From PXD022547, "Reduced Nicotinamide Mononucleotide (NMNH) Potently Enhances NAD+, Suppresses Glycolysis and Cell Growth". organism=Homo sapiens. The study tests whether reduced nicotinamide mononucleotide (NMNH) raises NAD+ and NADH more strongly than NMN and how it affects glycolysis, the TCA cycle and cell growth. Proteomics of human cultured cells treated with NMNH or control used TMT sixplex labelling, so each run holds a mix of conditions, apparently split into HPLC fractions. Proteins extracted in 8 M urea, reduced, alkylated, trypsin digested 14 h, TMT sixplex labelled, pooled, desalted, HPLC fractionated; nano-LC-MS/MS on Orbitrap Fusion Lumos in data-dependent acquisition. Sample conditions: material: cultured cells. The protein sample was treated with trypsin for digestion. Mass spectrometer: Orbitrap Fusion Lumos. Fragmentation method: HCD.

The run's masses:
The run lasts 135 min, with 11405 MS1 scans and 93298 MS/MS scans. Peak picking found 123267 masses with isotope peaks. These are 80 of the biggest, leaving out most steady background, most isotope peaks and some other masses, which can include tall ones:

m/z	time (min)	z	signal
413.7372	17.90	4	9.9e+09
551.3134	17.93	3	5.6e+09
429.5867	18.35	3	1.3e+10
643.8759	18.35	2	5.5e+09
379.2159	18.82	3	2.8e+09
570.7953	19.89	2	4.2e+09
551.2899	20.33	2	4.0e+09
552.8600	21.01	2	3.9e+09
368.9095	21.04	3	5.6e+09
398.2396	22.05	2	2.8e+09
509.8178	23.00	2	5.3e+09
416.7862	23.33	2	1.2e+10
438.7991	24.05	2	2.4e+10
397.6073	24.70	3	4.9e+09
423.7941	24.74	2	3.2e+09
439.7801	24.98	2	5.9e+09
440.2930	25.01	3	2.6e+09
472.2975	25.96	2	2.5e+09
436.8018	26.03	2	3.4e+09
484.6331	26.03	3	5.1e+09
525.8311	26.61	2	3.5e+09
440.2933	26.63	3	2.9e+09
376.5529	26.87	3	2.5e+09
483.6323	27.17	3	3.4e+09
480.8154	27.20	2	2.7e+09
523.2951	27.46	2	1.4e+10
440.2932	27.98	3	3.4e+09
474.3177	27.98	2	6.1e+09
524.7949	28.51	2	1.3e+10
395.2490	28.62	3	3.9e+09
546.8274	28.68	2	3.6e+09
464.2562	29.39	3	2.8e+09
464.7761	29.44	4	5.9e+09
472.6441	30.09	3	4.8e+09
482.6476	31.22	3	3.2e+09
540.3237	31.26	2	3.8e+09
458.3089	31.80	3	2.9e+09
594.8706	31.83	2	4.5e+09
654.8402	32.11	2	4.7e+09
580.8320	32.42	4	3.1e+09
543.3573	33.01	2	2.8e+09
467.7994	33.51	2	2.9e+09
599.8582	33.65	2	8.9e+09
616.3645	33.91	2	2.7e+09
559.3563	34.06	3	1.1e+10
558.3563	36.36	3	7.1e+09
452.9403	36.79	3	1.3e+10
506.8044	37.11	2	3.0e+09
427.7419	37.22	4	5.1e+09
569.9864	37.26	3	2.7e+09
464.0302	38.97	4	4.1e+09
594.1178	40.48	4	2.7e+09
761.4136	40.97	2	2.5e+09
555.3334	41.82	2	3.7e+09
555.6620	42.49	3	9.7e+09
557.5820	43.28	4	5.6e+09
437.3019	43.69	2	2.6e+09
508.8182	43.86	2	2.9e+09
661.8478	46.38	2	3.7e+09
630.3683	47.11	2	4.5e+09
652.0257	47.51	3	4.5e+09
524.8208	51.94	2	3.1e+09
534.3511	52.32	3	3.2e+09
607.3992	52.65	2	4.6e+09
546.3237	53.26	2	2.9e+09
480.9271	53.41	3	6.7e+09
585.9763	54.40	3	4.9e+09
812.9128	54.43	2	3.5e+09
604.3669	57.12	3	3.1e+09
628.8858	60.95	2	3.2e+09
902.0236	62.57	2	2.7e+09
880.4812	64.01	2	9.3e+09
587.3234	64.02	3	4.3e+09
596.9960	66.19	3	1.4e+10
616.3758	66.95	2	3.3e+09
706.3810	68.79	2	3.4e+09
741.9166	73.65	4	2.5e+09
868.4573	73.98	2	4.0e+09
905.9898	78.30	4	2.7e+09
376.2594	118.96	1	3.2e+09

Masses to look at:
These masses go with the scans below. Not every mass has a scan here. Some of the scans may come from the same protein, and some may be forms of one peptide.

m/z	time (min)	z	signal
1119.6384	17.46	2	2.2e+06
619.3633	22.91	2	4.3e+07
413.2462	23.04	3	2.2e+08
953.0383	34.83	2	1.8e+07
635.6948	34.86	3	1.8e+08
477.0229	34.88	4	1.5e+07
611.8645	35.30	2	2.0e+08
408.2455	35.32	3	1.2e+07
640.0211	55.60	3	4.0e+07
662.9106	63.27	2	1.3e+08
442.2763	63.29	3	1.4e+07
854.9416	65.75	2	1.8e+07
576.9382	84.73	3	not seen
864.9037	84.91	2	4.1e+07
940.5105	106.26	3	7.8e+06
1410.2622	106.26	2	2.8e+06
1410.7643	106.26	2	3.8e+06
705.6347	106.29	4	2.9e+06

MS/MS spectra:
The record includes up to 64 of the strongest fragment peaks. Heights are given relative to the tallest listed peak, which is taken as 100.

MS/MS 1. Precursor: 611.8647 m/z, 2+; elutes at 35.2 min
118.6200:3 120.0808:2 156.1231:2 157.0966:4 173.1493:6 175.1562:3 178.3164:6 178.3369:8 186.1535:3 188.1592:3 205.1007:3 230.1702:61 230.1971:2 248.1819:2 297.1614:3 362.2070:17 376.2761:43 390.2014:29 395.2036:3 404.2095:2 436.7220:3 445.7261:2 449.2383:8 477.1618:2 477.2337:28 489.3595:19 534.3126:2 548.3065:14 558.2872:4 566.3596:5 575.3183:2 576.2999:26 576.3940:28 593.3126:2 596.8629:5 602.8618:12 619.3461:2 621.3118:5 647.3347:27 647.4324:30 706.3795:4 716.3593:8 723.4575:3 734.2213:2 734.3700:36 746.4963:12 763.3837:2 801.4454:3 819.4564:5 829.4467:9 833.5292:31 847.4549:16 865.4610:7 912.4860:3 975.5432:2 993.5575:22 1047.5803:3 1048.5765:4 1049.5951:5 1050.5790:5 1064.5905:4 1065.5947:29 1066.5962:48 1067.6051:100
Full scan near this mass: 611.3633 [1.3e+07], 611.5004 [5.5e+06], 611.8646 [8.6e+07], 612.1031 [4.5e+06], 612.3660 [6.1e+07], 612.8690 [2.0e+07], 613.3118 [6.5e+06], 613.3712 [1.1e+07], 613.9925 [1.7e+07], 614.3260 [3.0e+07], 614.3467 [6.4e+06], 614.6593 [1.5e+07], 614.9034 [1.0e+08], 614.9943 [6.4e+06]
Labelled peaks: 376.2761 y1 +K[TMT6plex], 489.3595 y2 +I, 576.3940 y3 +S, 647.4324 y4 +A, 746.4963 y5 +V, 833.5292 y6 +S, 390.2014 b1 +[TMT6plex]-C[Carbamidomethyl], 477.2337 b2 +S, 576.2999 b3 +V, 647.3347 b4 +A, 734.3700 b5 +S, 847.4549 b6 +I, 558.2872 b3-H2O, 716.3593 b5-H2O, 829.4467 b6-H2O, 362.2070 a1, 449.2383 a2, 548.3065 a3, 619.3461 a4, 706.3795 a5, 819.4564 a6, 602.8618 parent-H2O^2, 230.1702 intact tag
Best hit: [TMT6plex]-C[Carbamidomethyl]SVASIK[TMT6plex] [99%]

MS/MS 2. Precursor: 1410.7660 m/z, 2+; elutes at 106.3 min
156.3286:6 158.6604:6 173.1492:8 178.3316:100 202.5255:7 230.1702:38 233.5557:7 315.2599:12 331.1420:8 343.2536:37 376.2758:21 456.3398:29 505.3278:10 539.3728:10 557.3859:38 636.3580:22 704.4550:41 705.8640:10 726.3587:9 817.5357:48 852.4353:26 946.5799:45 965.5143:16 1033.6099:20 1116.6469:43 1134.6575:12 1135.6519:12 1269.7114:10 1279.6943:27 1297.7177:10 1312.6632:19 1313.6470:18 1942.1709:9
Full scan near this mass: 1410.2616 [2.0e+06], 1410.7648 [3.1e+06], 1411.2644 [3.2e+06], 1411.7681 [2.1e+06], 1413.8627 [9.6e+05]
Labelled peaks: 376.2758 y1 +K[TMT6plex], 636.3580 y3 +ME, 852.4353 y5 +SE, 965.5143 y6 +I, 1312.6632 y9 +PSY, 343.2536 b1 +[TMT6plex]-I, 456.3398 b2 +L, 557.3859 b3 +T, 704.4550 b4 +F, 817.5357 b5 +L, 946.5799 b6 +E, 1033.6099 b7 +S, 1134.6575 b8 +T, 1297.7177 b9 +Y, 539.3728 b3-H2O, 1116.6469 b8-H2O, 315.2599 a1, 230.1702 intact tag, 1135.6519 b8 iso1
Best hit: [TMT6plex]-ILTFLESTYIPPSYISEMEK[TMT6plex] picked at isotope +1 [99%]

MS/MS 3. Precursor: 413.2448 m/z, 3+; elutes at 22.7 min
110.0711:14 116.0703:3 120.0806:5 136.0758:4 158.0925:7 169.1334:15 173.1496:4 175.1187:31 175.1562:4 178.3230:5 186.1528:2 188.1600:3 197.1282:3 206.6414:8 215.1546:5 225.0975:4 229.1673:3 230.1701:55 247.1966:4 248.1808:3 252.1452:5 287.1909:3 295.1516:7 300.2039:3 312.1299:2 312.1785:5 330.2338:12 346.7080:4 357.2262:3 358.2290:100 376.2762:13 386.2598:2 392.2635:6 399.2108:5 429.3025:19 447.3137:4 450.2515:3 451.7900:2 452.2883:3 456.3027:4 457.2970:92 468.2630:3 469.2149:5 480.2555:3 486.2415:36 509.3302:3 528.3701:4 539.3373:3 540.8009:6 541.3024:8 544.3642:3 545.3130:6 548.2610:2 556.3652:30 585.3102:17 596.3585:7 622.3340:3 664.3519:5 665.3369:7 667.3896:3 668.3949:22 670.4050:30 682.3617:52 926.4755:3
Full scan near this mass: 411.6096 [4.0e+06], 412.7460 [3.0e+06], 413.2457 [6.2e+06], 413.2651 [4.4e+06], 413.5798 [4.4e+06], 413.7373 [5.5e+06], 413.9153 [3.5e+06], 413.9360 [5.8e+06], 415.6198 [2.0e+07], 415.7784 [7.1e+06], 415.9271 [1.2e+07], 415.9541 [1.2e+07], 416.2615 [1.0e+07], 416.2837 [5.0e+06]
Labelled peaks: 175.1187 y1 +R, 312.1785 y2 +H, 399.2108 y3 +S, 486.2415 y4 +S, 585.3102 y5 +V, 682.3617 y6 +P, 358.2290 b1 +[TMT6plex]-Q, 457.2970 b2 +V, 556.3652 b3 +V, 158.0925 y1-NH3, 295.1516 y2-NH3, 469.2149 y4-NH3, 664.3519 y6-H2O, 665.3369 y6-NH3, 539.3373 b3-NH3, 330.2338 a1, 429.3025 a2, 528.3701 a3, 169.1334 internal VP-CO, 197.1282 internal VP, 225.0975 internal SH, 312.1299 internal SSH, 110.0711 imm H, 230.1701 intact tag
Best hit: [TMT6plex]-QVVPVSSHR [99%]

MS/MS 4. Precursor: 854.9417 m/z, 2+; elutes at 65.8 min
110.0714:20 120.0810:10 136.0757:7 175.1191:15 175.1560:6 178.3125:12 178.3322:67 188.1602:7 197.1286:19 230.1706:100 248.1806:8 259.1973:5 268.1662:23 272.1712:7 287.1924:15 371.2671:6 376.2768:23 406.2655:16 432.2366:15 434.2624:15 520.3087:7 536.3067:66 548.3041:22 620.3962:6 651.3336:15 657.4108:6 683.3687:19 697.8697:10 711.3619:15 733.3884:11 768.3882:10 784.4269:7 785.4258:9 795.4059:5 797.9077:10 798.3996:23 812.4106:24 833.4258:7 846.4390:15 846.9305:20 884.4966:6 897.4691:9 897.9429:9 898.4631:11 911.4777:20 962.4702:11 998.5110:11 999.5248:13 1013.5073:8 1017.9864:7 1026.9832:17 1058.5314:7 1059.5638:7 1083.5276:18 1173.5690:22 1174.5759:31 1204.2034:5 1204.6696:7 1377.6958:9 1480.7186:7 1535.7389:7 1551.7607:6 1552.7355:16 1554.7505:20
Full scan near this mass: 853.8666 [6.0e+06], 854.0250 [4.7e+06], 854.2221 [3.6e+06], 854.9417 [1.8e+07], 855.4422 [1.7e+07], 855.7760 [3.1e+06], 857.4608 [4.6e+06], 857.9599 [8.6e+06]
Labelled peaks: 376.2768 y1 +K[TMT6plex], 536.3067 y2 +C[Carbamidomethyl], 651.3336 y3 +D, 798.3996 y4 +F, 897.4691 y5 +V, 998.5110 y6 +T, 287.1924 b1 +[TMT6plex]-G, 434.2624 b2 +F, 548.3041 b3 +N, 711.3619 b4 +Y, 812.4106 b5 +T, 911.4777 b6 +V, 1058.5314 b7 +F, 1173.5690 b8 +D, 259.1973 a1, 406.2655 a2, 520.3087 a3, 683.3687 a4, 846.4390 parent-NH3^2, 120.0810 imm F, 136.0757 imm Y, 230.1706 intact tag, 1174.5759 b8 iso1
Best hit: [TMT6plex]-GFNYTVFDC[Carbamidomethyl]K[TMT6plex] [99%]

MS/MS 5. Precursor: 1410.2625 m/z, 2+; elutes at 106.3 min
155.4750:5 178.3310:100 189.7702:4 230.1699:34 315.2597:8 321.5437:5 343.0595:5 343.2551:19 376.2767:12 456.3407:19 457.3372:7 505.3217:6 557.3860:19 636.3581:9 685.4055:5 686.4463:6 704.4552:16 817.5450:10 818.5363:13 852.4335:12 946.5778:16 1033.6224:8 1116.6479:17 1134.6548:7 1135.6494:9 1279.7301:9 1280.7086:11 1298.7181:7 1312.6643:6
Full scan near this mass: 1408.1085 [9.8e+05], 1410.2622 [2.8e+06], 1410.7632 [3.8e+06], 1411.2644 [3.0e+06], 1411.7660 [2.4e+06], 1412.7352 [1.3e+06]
Labelled peaks: 376.2767 y1 +K[TMT6plex], 505.3217 y2 +E, 636.3581 y3 +M, 852.4335 y5 +SE, 1312.6643 y9, 343.2551 b1 +[TMT6plex]-I, 456.3407 b2 +L, 557.3860 b3 +T, 704.4552 b4 +F, 817.5450 b5 +L, 946.5778 b6 +E, 1033.6224 b7 +S, 1134.6548 b8 +T, 686.4463 b4-H2O, 1116.6479 b8-H2O, 1279.7301 b9-H2O, 315.2597 a1, 230.1699 intact tag, 1135.6494 b8 iso1
Best hit: [TMT6plex]-ILTFLESTYIPPSYISEMEK[TMT6plex] [99%]

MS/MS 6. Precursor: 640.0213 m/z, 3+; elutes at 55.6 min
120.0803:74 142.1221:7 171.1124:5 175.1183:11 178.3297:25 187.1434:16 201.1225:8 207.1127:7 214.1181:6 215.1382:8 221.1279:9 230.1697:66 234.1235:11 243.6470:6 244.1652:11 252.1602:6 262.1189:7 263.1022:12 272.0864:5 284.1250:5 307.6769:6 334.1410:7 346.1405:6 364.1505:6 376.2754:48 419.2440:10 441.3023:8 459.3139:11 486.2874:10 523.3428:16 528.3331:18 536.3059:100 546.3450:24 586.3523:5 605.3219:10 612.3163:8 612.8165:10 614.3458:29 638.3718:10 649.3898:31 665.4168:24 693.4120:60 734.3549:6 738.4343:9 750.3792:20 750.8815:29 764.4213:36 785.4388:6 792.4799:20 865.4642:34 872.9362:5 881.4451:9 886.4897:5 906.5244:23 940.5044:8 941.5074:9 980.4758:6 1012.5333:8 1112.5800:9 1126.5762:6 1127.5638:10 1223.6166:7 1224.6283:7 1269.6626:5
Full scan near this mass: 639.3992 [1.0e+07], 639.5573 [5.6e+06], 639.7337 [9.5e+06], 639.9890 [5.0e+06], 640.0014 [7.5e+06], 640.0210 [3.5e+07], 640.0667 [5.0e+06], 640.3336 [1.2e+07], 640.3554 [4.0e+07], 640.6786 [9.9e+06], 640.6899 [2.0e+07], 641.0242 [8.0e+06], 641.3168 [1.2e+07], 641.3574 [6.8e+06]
Labelled peaks: 376.2754 y1 +K[TMT6plex], 536.3059 y2 +C[Carbamidomethyl], 649.3898 y3 +I, 764.4213 y4 +D, 865.4642 y5 +T, 1012.5333 y6 +F, 1126.5762 y7 +N, 459.3139 b2 +K[TMT6plex]T, 546.3450 b3 +S, 693.4120 b4 +F, 792.4799 b5 +V, 906.5244 b6 +N, 1269.6626 b9 +FTD, 441.3023 b2-H2O, 528.3331 b3-H2O, 665.4168 a4, 214.1181 internal VN, 234.1235 internal NF-CO, 262.1189 internal NF, 346.1405 internal FTD-H2O, 364.1505 internal FTD, 120.0803 imm F, 230.1697 intact tag
Best hit: K[TMT6plex]TSFVNFTDIC[Carbamidomethyl]K[TMT6plex] [95%]

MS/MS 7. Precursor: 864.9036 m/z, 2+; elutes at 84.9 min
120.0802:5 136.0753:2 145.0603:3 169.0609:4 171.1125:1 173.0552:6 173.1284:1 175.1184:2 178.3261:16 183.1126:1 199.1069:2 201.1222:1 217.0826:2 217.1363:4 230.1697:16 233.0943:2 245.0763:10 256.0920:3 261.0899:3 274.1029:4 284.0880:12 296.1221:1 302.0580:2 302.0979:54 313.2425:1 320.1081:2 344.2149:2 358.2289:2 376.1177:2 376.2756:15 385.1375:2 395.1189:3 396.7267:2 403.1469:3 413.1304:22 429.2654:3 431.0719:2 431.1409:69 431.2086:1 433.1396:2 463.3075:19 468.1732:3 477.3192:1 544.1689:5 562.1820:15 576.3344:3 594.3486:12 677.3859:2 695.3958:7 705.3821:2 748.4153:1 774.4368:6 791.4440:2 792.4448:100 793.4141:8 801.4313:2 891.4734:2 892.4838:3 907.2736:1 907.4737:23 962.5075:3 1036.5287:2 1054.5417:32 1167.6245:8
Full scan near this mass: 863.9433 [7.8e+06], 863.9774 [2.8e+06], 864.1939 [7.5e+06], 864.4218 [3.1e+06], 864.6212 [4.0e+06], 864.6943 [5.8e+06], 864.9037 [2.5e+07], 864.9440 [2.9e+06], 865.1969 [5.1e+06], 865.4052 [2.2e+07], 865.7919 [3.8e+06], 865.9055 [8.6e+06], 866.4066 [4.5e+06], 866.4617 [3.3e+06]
Labelled peaks: 376.2756 y1 +K[TMT6plex], 463.3075 y2 +S, 594.3486 y3 +M, 695.3958 y4 +T, 792.4448 y5 +P, 907.4737 y6 +D, 1054.5417 y7 +F, 1167.6245 y8 +I, 302.0979 b3 +[Acetyl]-SGD, 431.1409 b4 +E, 562.1820 b5 +M, 576.3344 y3-H2O, 677.3859 y4-H2O, 774.4368 y5-H2O, 1036.5287 y7-H2O, 169.0609 b2-H2O, 284.0880 b3-H2O, 413.1304 b4-H2O, 544.1689 b5-H2O, 274.1029 a3, 403.1469 a4, 145.0603 internal GD-CO, 171.1125 internal PT-CO, 173.0552 internal GD, 199.1069 internal PT, 217.0826 internal DE-CO, 233.0943 internal TM, 245.0763 internal DE, 261.0899 internal EM, 376.1177 internal DEM, 433.1396 internal GDEM, 120.0802 imm F, 230.1697 intact tag
Best hit: [Acetyl]-SGDEMIFDPTMSK[TMT6plex] [99%]

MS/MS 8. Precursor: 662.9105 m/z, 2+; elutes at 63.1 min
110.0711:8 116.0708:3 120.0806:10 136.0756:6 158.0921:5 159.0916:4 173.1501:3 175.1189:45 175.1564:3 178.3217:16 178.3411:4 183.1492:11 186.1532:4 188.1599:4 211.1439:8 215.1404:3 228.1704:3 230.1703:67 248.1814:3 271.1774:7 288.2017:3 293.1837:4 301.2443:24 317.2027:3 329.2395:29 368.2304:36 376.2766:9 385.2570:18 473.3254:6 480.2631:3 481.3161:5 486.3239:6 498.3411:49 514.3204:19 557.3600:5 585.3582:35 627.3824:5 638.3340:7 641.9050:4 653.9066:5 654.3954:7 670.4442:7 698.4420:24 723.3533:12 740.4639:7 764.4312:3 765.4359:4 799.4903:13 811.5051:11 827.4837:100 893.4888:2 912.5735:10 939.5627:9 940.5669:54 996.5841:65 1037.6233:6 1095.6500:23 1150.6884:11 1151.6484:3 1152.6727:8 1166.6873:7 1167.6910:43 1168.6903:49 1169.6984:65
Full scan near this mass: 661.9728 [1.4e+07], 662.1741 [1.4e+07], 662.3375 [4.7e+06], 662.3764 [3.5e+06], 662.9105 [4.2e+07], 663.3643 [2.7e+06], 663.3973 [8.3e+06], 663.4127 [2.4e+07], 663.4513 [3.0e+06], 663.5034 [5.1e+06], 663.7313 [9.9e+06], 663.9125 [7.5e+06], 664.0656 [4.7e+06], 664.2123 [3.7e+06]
Labelled peaks: 175.1189 y1 +R, 288.2017 y2 +L, 385.2570 y3 +P, 498.3411 y4 +L, 627.3824 y5 +E, 740.4639 y6 +L, 811.5051 y7 +A, 939.5627 y8 +Q, 996.5841 y9 +G, 329.2395 b1 +[TMT6plex]-V, 514.3204 b3 +GQ, 585.3582 b4 +A, 698.4420 b5 +L, 827.4837 b6 +E, 940.5669 b7 +L, 1037.6233 b8 +P, 158.0921 y1-NH3, 271.1774 y2-NH3, 368.2304 y3-NH3, 481.3161 y4-NH3, 301.2443 a1, 486.3239 a3, 557.3600 a4, 670.4442 a5, 799.4903 a6, 912.5735 a7, 653.9066 parent-H2O^2, 654.3954 parent-NH3^2, 183.1492 internal LP-CO, 211.1439 internal LP, 230.1703 intact tag
Best hit: [TMT6plex]-VGQALELPLR [99%]

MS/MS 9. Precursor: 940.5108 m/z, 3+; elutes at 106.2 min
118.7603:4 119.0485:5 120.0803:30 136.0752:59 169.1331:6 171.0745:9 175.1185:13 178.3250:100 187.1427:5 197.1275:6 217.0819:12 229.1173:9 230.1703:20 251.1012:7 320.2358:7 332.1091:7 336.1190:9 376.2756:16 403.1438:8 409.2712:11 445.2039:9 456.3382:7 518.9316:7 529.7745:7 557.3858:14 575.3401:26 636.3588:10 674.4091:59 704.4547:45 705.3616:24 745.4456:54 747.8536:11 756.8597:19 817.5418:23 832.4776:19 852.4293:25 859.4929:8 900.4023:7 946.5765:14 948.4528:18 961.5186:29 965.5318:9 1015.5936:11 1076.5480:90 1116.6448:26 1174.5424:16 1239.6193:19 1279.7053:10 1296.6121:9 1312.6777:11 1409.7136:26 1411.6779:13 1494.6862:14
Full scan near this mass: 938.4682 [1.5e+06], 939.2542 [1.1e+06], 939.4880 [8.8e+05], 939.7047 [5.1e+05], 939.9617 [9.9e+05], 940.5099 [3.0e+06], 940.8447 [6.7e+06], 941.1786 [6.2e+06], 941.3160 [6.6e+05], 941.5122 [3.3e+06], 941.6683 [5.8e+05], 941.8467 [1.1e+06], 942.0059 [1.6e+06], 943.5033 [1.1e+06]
Same neutral mass as scan 5, at another charge and at about the same time. Recurring here: that scan's b3, b4, b5, b6, y1, y3, y5 and y9.
Labelled peaks: 376.2756 y1 +K[TMT6plex], 636.3588 y3 +ME, 852.4293 y5 +SE, 1312.6777 y9, 1409.7136 y10 +P, 705.3616 y10^2, 456.3382 b2 +[TMT6plex]-IL, 557.3858 b3 +T, 704.4547 b4 +F, 817.5418 b5 +L, 946.5765 b6 +E, 1015.5936 b7-H2O, 1116.6448 b8-H2O, 1279.7053 b9-H2O, 120.0803 imm F, 136.0752 imm Y, 230.1703 intact tag
Best hit: [TMT6plex]-ILTFLESTYIPPSYISEMEK[TMT6plex] [99%]

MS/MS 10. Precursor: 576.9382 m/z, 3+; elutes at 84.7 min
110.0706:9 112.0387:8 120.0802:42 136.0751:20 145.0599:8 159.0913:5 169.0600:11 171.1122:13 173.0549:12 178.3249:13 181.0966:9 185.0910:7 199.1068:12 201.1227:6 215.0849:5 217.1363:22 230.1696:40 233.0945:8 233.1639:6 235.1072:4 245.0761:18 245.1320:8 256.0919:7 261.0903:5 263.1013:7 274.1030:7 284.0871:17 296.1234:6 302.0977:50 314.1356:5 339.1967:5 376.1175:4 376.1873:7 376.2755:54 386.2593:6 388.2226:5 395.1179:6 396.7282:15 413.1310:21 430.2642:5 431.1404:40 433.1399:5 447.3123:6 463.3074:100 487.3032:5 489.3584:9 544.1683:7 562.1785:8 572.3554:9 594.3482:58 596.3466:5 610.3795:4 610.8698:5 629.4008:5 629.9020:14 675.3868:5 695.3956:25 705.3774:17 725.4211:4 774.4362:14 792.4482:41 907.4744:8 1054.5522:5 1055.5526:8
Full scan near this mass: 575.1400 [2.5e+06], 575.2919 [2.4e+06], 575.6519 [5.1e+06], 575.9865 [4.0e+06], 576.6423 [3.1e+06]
The same neutral mass as scan 7, in a different charge state and at about the same time. Recurring here: scan 7's b5, y1, y2, y3, y4, y5, y6 and y7.
Labelled peaks: 376.2755 y1 +K[TMT6plex], 463.3074 y2 +S, 594.3482 y3 +M, 695.3956 y4 +T, 792.4482 y5 +P, 396.7282 y5^2, 907.4744 y6 +D, 1054.5522 y7 +F, 302.0977 b3 +[Acetyl]-SGD, 431.1404 b4 +E, 562.1785 b5 +M, 339.1967 y4-H2O^2, 774.4362 y5-H2O, 169.0600 b2-H2O, 284.0871 b3-H2O, 413.1310 b4-H2O, 544.1683 b5-H2O, 274.1030 a3, 145.0599 internal GD-CO, 171.1122 internal PT-CO, 173.0549 internal GD, 181.0966 internal PT-H2O, 199.1068 internal PT, 215.0849 internal TM-H2O, 217.1363 internal MI-CO, 233.0945 internal TM, 235.1072 internal FD-CO, 245.0761 internal DE, 245.1320 internal MI, 261.0903 internal EM, 263.1013 internal FD, 296.1234 internal DPT-H2O, 314.1356 internal DPT, 376.1175 internal DEM, 376.1873 internal IFD, 433.1399 internal GDEM, 120.0802 imm F, 230.1696 intact tag
Best hit: [Acetyl]-SGDEMIFDPTMSK[TMT6plex] [99%]

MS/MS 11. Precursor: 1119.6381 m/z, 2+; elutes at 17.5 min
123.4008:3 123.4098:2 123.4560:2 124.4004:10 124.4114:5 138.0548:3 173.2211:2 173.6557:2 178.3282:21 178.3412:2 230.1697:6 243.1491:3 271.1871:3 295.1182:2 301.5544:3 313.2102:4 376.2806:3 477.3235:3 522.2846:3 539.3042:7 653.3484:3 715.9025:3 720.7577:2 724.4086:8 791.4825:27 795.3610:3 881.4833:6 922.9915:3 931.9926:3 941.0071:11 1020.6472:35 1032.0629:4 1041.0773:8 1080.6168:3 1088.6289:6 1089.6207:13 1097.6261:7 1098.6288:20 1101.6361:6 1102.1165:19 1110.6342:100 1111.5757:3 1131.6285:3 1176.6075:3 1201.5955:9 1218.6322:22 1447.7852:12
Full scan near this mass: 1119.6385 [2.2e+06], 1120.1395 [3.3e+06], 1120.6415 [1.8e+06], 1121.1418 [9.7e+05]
Labelled peaks: no ion series assigned
Best hit: unidentified

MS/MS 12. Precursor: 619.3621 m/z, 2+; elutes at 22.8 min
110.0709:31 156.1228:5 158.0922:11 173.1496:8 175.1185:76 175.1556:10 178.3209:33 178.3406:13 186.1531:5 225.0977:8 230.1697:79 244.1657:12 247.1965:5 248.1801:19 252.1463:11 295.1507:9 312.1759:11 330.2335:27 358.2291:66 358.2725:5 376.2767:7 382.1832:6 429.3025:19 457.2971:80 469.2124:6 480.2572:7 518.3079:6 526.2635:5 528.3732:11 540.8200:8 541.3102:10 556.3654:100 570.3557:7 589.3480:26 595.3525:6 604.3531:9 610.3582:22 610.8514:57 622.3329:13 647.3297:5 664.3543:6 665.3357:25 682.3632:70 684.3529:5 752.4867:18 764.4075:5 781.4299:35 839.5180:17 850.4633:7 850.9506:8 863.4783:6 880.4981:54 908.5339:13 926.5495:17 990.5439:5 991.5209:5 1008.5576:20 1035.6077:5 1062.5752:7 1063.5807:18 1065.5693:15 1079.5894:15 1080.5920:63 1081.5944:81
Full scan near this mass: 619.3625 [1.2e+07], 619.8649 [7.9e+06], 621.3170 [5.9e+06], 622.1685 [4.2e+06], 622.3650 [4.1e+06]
The same neutral mass as scan 3, at another charge and at about the same time. Recurring here: scan 3's b1, b2, b3, y1, y2 and y6.
Labelled peaks: 175.1185 y1 +R, 312.1759 y2 +H, 682.3632 y6, 781.4299 y7 +V, 880.4981 y8 +V, 358.2291 b1 +[TMT6plex]-Q, 457.2971 b2 +V, 556.3654 b3 +V, 752.4867 b5 +PV, 839.5180 b6 +S, 926.5495 b7 +S, 158.0922 y1-NH3, 295.1507 y2-NH3, 382.1832 y3-NH3, 469.2124 y4-NH3, 664.3543 y6-H2O, 665.3357 y6-NH3, 764.4075 y7-NH3, 863.4783 y8-NH3, 908.5339 b7-H2O, 330.2335 a1, 429.3025 a2, 528.3732 a3, 610.3582 parent-H2O^2, 610.8514 parent-NH3^2, 225.0977 internal SH, 110.0709 imm H, 230.1697 intact tag
Best hit: [TMT6plex]-QVVPVSSHR [99%]

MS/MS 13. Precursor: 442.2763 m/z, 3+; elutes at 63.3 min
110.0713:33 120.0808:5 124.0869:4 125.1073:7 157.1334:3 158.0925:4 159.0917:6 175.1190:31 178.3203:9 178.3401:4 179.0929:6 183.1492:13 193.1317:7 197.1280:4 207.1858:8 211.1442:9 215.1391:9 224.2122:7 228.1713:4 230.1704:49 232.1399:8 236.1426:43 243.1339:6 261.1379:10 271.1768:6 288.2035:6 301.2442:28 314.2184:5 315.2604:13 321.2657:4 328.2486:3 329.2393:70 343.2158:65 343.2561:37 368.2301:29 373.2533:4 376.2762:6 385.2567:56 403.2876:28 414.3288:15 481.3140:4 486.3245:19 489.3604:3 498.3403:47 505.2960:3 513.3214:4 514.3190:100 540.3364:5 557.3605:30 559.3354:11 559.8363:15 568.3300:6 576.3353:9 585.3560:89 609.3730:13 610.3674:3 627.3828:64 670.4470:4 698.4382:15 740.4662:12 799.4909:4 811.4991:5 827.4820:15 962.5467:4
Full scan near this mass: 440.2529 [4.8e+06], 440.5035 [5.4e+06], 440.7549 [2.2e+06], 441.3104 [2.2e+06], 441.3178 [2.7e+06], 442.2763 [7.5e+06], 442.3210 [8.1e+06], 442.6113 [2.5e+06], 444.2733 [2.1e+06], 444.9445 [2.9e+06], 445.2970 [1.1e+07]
Same neutral mass as scan 8, at another charge and at about the same time. Recurring here: that scan's b6, y1, y2, y3, y4, y5, y6 and y7.
Labelled peaks: 175.1190 y1 +R, 288.2035 y2 +L, 385.2567 y3 +P, 193.1317 y3^2, 498.3403 y4 +L, 627.3828 y5 +E, 740.4662 y6 +L, 811.4991 y7 +A, 329.2393 b1 +[TMT6plex]-V, 514.3190 b3 +GQ, 585.3560 b4 +A, 698.4382 b5 +L, 827.4820 b6 +E, 158.0925 y1-NH3, 271.1768 y2-NH3, 368.2301 y3-NH3, 481.3140 y4-NH3, 609.3730 y5-H2O, 568.3300 b4-NH3, 301.2442 a1, 486.3245 a3, 557.3605 a4, 670.4470 a5, 799.4909 a6, 183.1492 internal LP-CO, 211.1442 internal LP, 215.1391 internal LE-CO, 243.1339 internal LE, 230.1704 intact tag
Best hit: [TMT6plex]-VGQALELPLR [99%]

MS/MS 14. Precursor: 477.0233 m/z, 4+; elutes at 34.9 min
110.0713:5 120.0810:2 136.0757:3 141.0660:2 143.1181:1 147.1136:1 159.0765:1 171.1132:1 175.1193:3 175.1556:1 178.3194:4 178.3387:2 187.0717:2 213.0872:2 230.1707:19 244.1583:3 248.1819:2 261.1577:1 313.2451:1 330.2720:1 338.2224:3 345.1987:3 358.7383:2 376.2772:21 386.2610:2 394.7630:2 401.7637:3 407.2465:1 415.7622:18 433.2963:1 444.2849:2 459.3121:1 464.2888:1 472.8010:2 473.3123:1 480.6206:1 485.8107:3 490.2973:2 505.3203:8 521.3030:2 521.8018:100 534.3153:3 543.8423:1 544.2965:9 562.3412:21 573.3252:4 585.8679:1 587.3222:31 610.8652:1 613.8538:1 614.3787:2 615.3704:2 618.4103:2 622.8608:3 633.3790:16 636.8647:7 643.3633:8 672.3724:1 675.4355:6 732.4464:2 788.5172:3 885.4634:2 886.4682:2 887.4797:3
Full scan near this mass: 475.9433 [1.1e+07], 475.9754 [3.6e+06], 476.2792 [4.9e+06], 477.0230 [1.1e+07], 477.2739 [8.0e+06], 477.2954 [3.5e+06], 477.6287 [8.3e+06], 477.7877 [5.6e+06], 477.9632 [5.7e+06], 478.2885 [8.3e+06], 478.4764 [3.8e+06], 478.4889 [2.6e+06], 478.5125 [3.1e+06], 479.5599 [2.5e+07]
Labelled peaks: 376.2772 y1 +K[TMT6plex], 505.3203 y2 +E, 562.3412 y3 +G, 633.3790 y4 +A, 732.4464 y5 +V, 358.7383 b2^2 +[TMT6plex]-EK[TMT6plex], 415.7622 b3^2 +N, 464.2888 b4^2 +P, 521.8018 b5^2 +D, 587.3222 b6^2 +M, 672.3724 b8^2 +VA, 244.1583 y2-H2O^2, 615.3704 y4-H2O, 407.2465 b3-NH3^2, 143.1181 internal VA-CO, 159.0765 internal GE-CO, 171.1132 internal VA, 187.0717 internal GE, 213.0872 internal PD, 230.1707 intact tag
Best hit: [TMT6plex]-EK[TMT6plex]NPDMVAGEK[TMT6plex] [99%]

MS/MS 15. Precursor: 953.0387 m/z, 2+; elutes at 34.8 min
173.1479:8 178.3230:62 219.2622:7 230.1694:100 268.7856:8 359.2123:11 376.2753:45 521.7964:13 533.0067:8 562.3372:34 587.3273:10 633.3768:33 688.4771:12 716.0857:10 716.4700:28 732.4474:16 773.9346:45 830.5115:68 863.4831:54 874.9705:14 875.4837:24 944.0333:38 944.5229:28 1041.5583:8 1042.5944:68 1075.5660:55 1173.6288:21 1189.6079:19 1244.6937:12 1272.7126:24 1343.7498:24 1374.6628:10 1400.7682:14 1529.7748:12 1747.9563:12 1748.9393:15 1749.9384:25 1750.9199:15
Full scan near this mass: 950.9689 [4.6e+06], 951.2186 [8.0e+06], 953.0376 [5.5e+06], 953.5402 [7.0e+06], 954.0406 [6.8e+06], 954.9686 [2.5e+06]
The same neutral mass as scan 14, at another charge and at about the same time. Recurring here: that scan's b5^2, b6^2, y1, y3, y4 and y5.
Labelled peaks: 376.2753 y1 +K[TMT6plex], 562.3372 y3 +GE, 633.3768 y4 +A, 732.4474 y5 +V, 863.4831 y6 +M, 1075.5660 y8 +PD, 1189.6079 y9 +N, 773.9346 y10^2 +K[TMT6plex], 359.2123 b1 +[TMT6plex]-E, 716.4700 b2 +K[TMT6plex], 830.5115 b3 +N, 1042.5944 b5 +PD, 521.7964 b5^2, 1173.6288 b6 +M, 587.3273 b6^2, 1272.7126 b7 +V, 1343.7498 b8 +A, 1400.7682 b9 +G, 688.4771 a2, 944.0333 parent-H2O^2, 944.5229 parent-NH3^2, 230.1694 intact tag
Best hit: [TMT6plex]-EK[TMT6plex]NPDMVAGEK[TMT6plex] [99%]

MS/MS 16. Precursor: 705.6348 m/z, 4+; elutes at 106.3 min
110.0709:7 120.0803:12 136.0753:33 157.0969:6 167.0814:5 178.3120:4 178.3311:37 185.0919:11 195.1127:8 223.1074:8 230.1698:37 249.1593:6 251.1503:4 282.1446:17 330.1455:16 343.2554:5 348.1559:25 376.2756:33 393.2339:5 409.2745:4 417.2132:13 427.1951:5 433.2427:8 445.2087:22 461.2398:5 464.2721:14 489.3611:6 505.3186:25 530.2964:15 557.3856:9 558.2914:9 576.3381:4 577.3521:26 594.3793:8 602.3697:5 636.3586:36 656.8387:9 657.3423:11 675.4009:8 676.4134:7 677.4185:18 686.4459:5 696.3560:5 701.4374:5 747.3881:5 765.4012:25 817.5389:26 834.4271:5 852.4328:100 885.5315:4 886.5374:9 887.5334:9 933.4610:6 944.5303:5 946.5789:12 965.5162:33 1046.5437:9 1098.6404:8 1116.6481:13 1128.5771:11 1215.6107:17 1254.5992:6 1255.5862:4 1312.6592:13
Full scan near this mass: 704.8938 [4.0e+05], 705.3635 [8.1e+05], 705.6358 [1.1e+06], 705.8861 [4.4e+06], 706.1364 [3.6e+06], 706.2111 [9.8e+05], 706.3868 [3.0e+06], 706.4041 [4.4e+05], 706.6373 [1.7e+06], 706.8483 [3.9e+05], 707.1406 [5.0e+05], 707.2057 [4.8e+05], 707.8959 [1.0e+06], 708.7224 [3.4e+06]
The same neutral mass as scan 5, at another charge and at about the same time. Shared peaks include that scan's b3, b5, b6, y1, y2, y3, y5 and y9.
Labelled peaks: 376.2756 y1 +K[TMT6plex], 505.3186 y2 +E, 636.3586 y3 +M, 765.4012 y4 +E, 852.4328 y5 +S, 965.5162 y6 +I, 1128.5771 y7 +Y, 1215.6107 y8 +S, 1312.6592 y9 +P, 656.8387 y9^2, 343.2554 b1 +[TMT6plex]-I, 557.3856 b3 +LT, 817.5389 b5 +FL, 946.5789 b6 +E, 747.3881 y4-H2O, 834.4271 y5-H2O, 696.3560 y10-H2O^2, 686.4459 b4-H2O, 1116.6481 b8-H2O, 157.0969 internal PS-CO, 167.0814 internal PS-H2O, 185.0919 internal PS, 195.1127 internal PP, 282.1446 internal PPS, 330.1455 internal PSY-H2O, 348.1559 internal PSY, 445.2087 internal PPSY, 461.2398 internal PSYI, 558.2914 internal PPSYI, 120.0803 imm F, 136.0753 imm Y, 230.1698 intact tag, 657.3423 y9^2 iso1
Best hit: [TMT6plex]-ILTFLESTYIPPSYISEMEK[TMT6plex] [99%]

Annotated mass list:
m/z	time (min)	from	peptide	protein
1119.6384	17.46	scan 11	not assigned	-
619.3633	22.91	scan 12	[TMT6plex]-QVVPVSSHR	NUP210
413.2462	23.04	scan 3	[TMT6plex]-QVVPVSSHR	NUP210
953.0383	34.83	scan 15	[TMT6plex]-EK[TMT6plex]NPDMVAGEK[TMT6plex]	EIF2S2
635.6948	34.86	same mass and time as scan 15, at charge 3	[TMT6plex]-EK[TMT6plex]NPDMVAGEK[TMT6plex]	EIF2S2
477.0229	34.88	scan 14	[TMT6plex]-EK[TMT6plex]NPDMVAGEK[TMT6plex]	EIF2S2
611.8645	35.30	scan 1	[TMT6plex]-C[Carbamidomethyl]SVASIK[TMT6plex]	EIF2S2
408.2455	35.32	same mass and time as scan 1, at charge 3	[TMT6plex]-C[Carbamidomethyl]SVASIK[TMT6plex]	EIF2S2
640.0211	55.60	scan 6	K[TMT6plex]TSFVNFTDIC[Carbamidomethyl]K[TMT6plex]	EIF2S2
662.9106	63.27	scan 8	[TMT6plex]-VGQALELPLR	NUP210
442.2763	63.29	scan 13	[TMT6plex]-VGQALELPLR	NUP210
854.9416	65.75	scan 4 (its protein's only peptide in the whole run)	[TMT6plex]-GFNYTVFDC[Carbamidomethyl]K[TMT6plex]	DNAAF10 (rests on one peptide)
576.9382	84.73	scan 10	[Acetyl]-SGDEMIFDPTMSK[TMT6plex]	EIF2S2
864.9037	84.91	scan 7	[Acetyl]-SGDEMIFDPTMSK[TMT6plex]	EIF2S2
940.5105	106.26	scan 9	[TMT6plex]-ILTFLESTYIPPSYISEMEK[TMT6plex]	NUP210
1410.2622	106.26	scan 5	[TMT6plex]-ILTFLESTYIPPSYISEMEK[TMT6plex]	NUP210
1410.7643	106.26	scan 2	[TMT6plex]-ILTFLESTYIPPSYISEMEK[TMT6plex] picked at isotope +1	NUP210
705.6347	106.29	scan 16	[TMT6plex]-ILTFLESTYIPPSYISEMEK[TMT6plex]	NUP210

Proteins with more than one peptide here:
- Scans 1, 6, 7, 10, 14 and 15: 4 peptides of Eukaryotic translation initiation factor 2 subunit 2 (EIF2S2, P20042). These scans cover residues 2-14, 189-199, 216-227 and 309-315 of its 333 residues.
- Scans 2, 3, 5, 8, 9, 12, 13 and 16: 3 peptides of Nuclear pore membrane glycoprotein 210 (NUP210, Q8TEM1). These scans cover residues 179-198, 549-558 and 775-783 of its 1887 residues.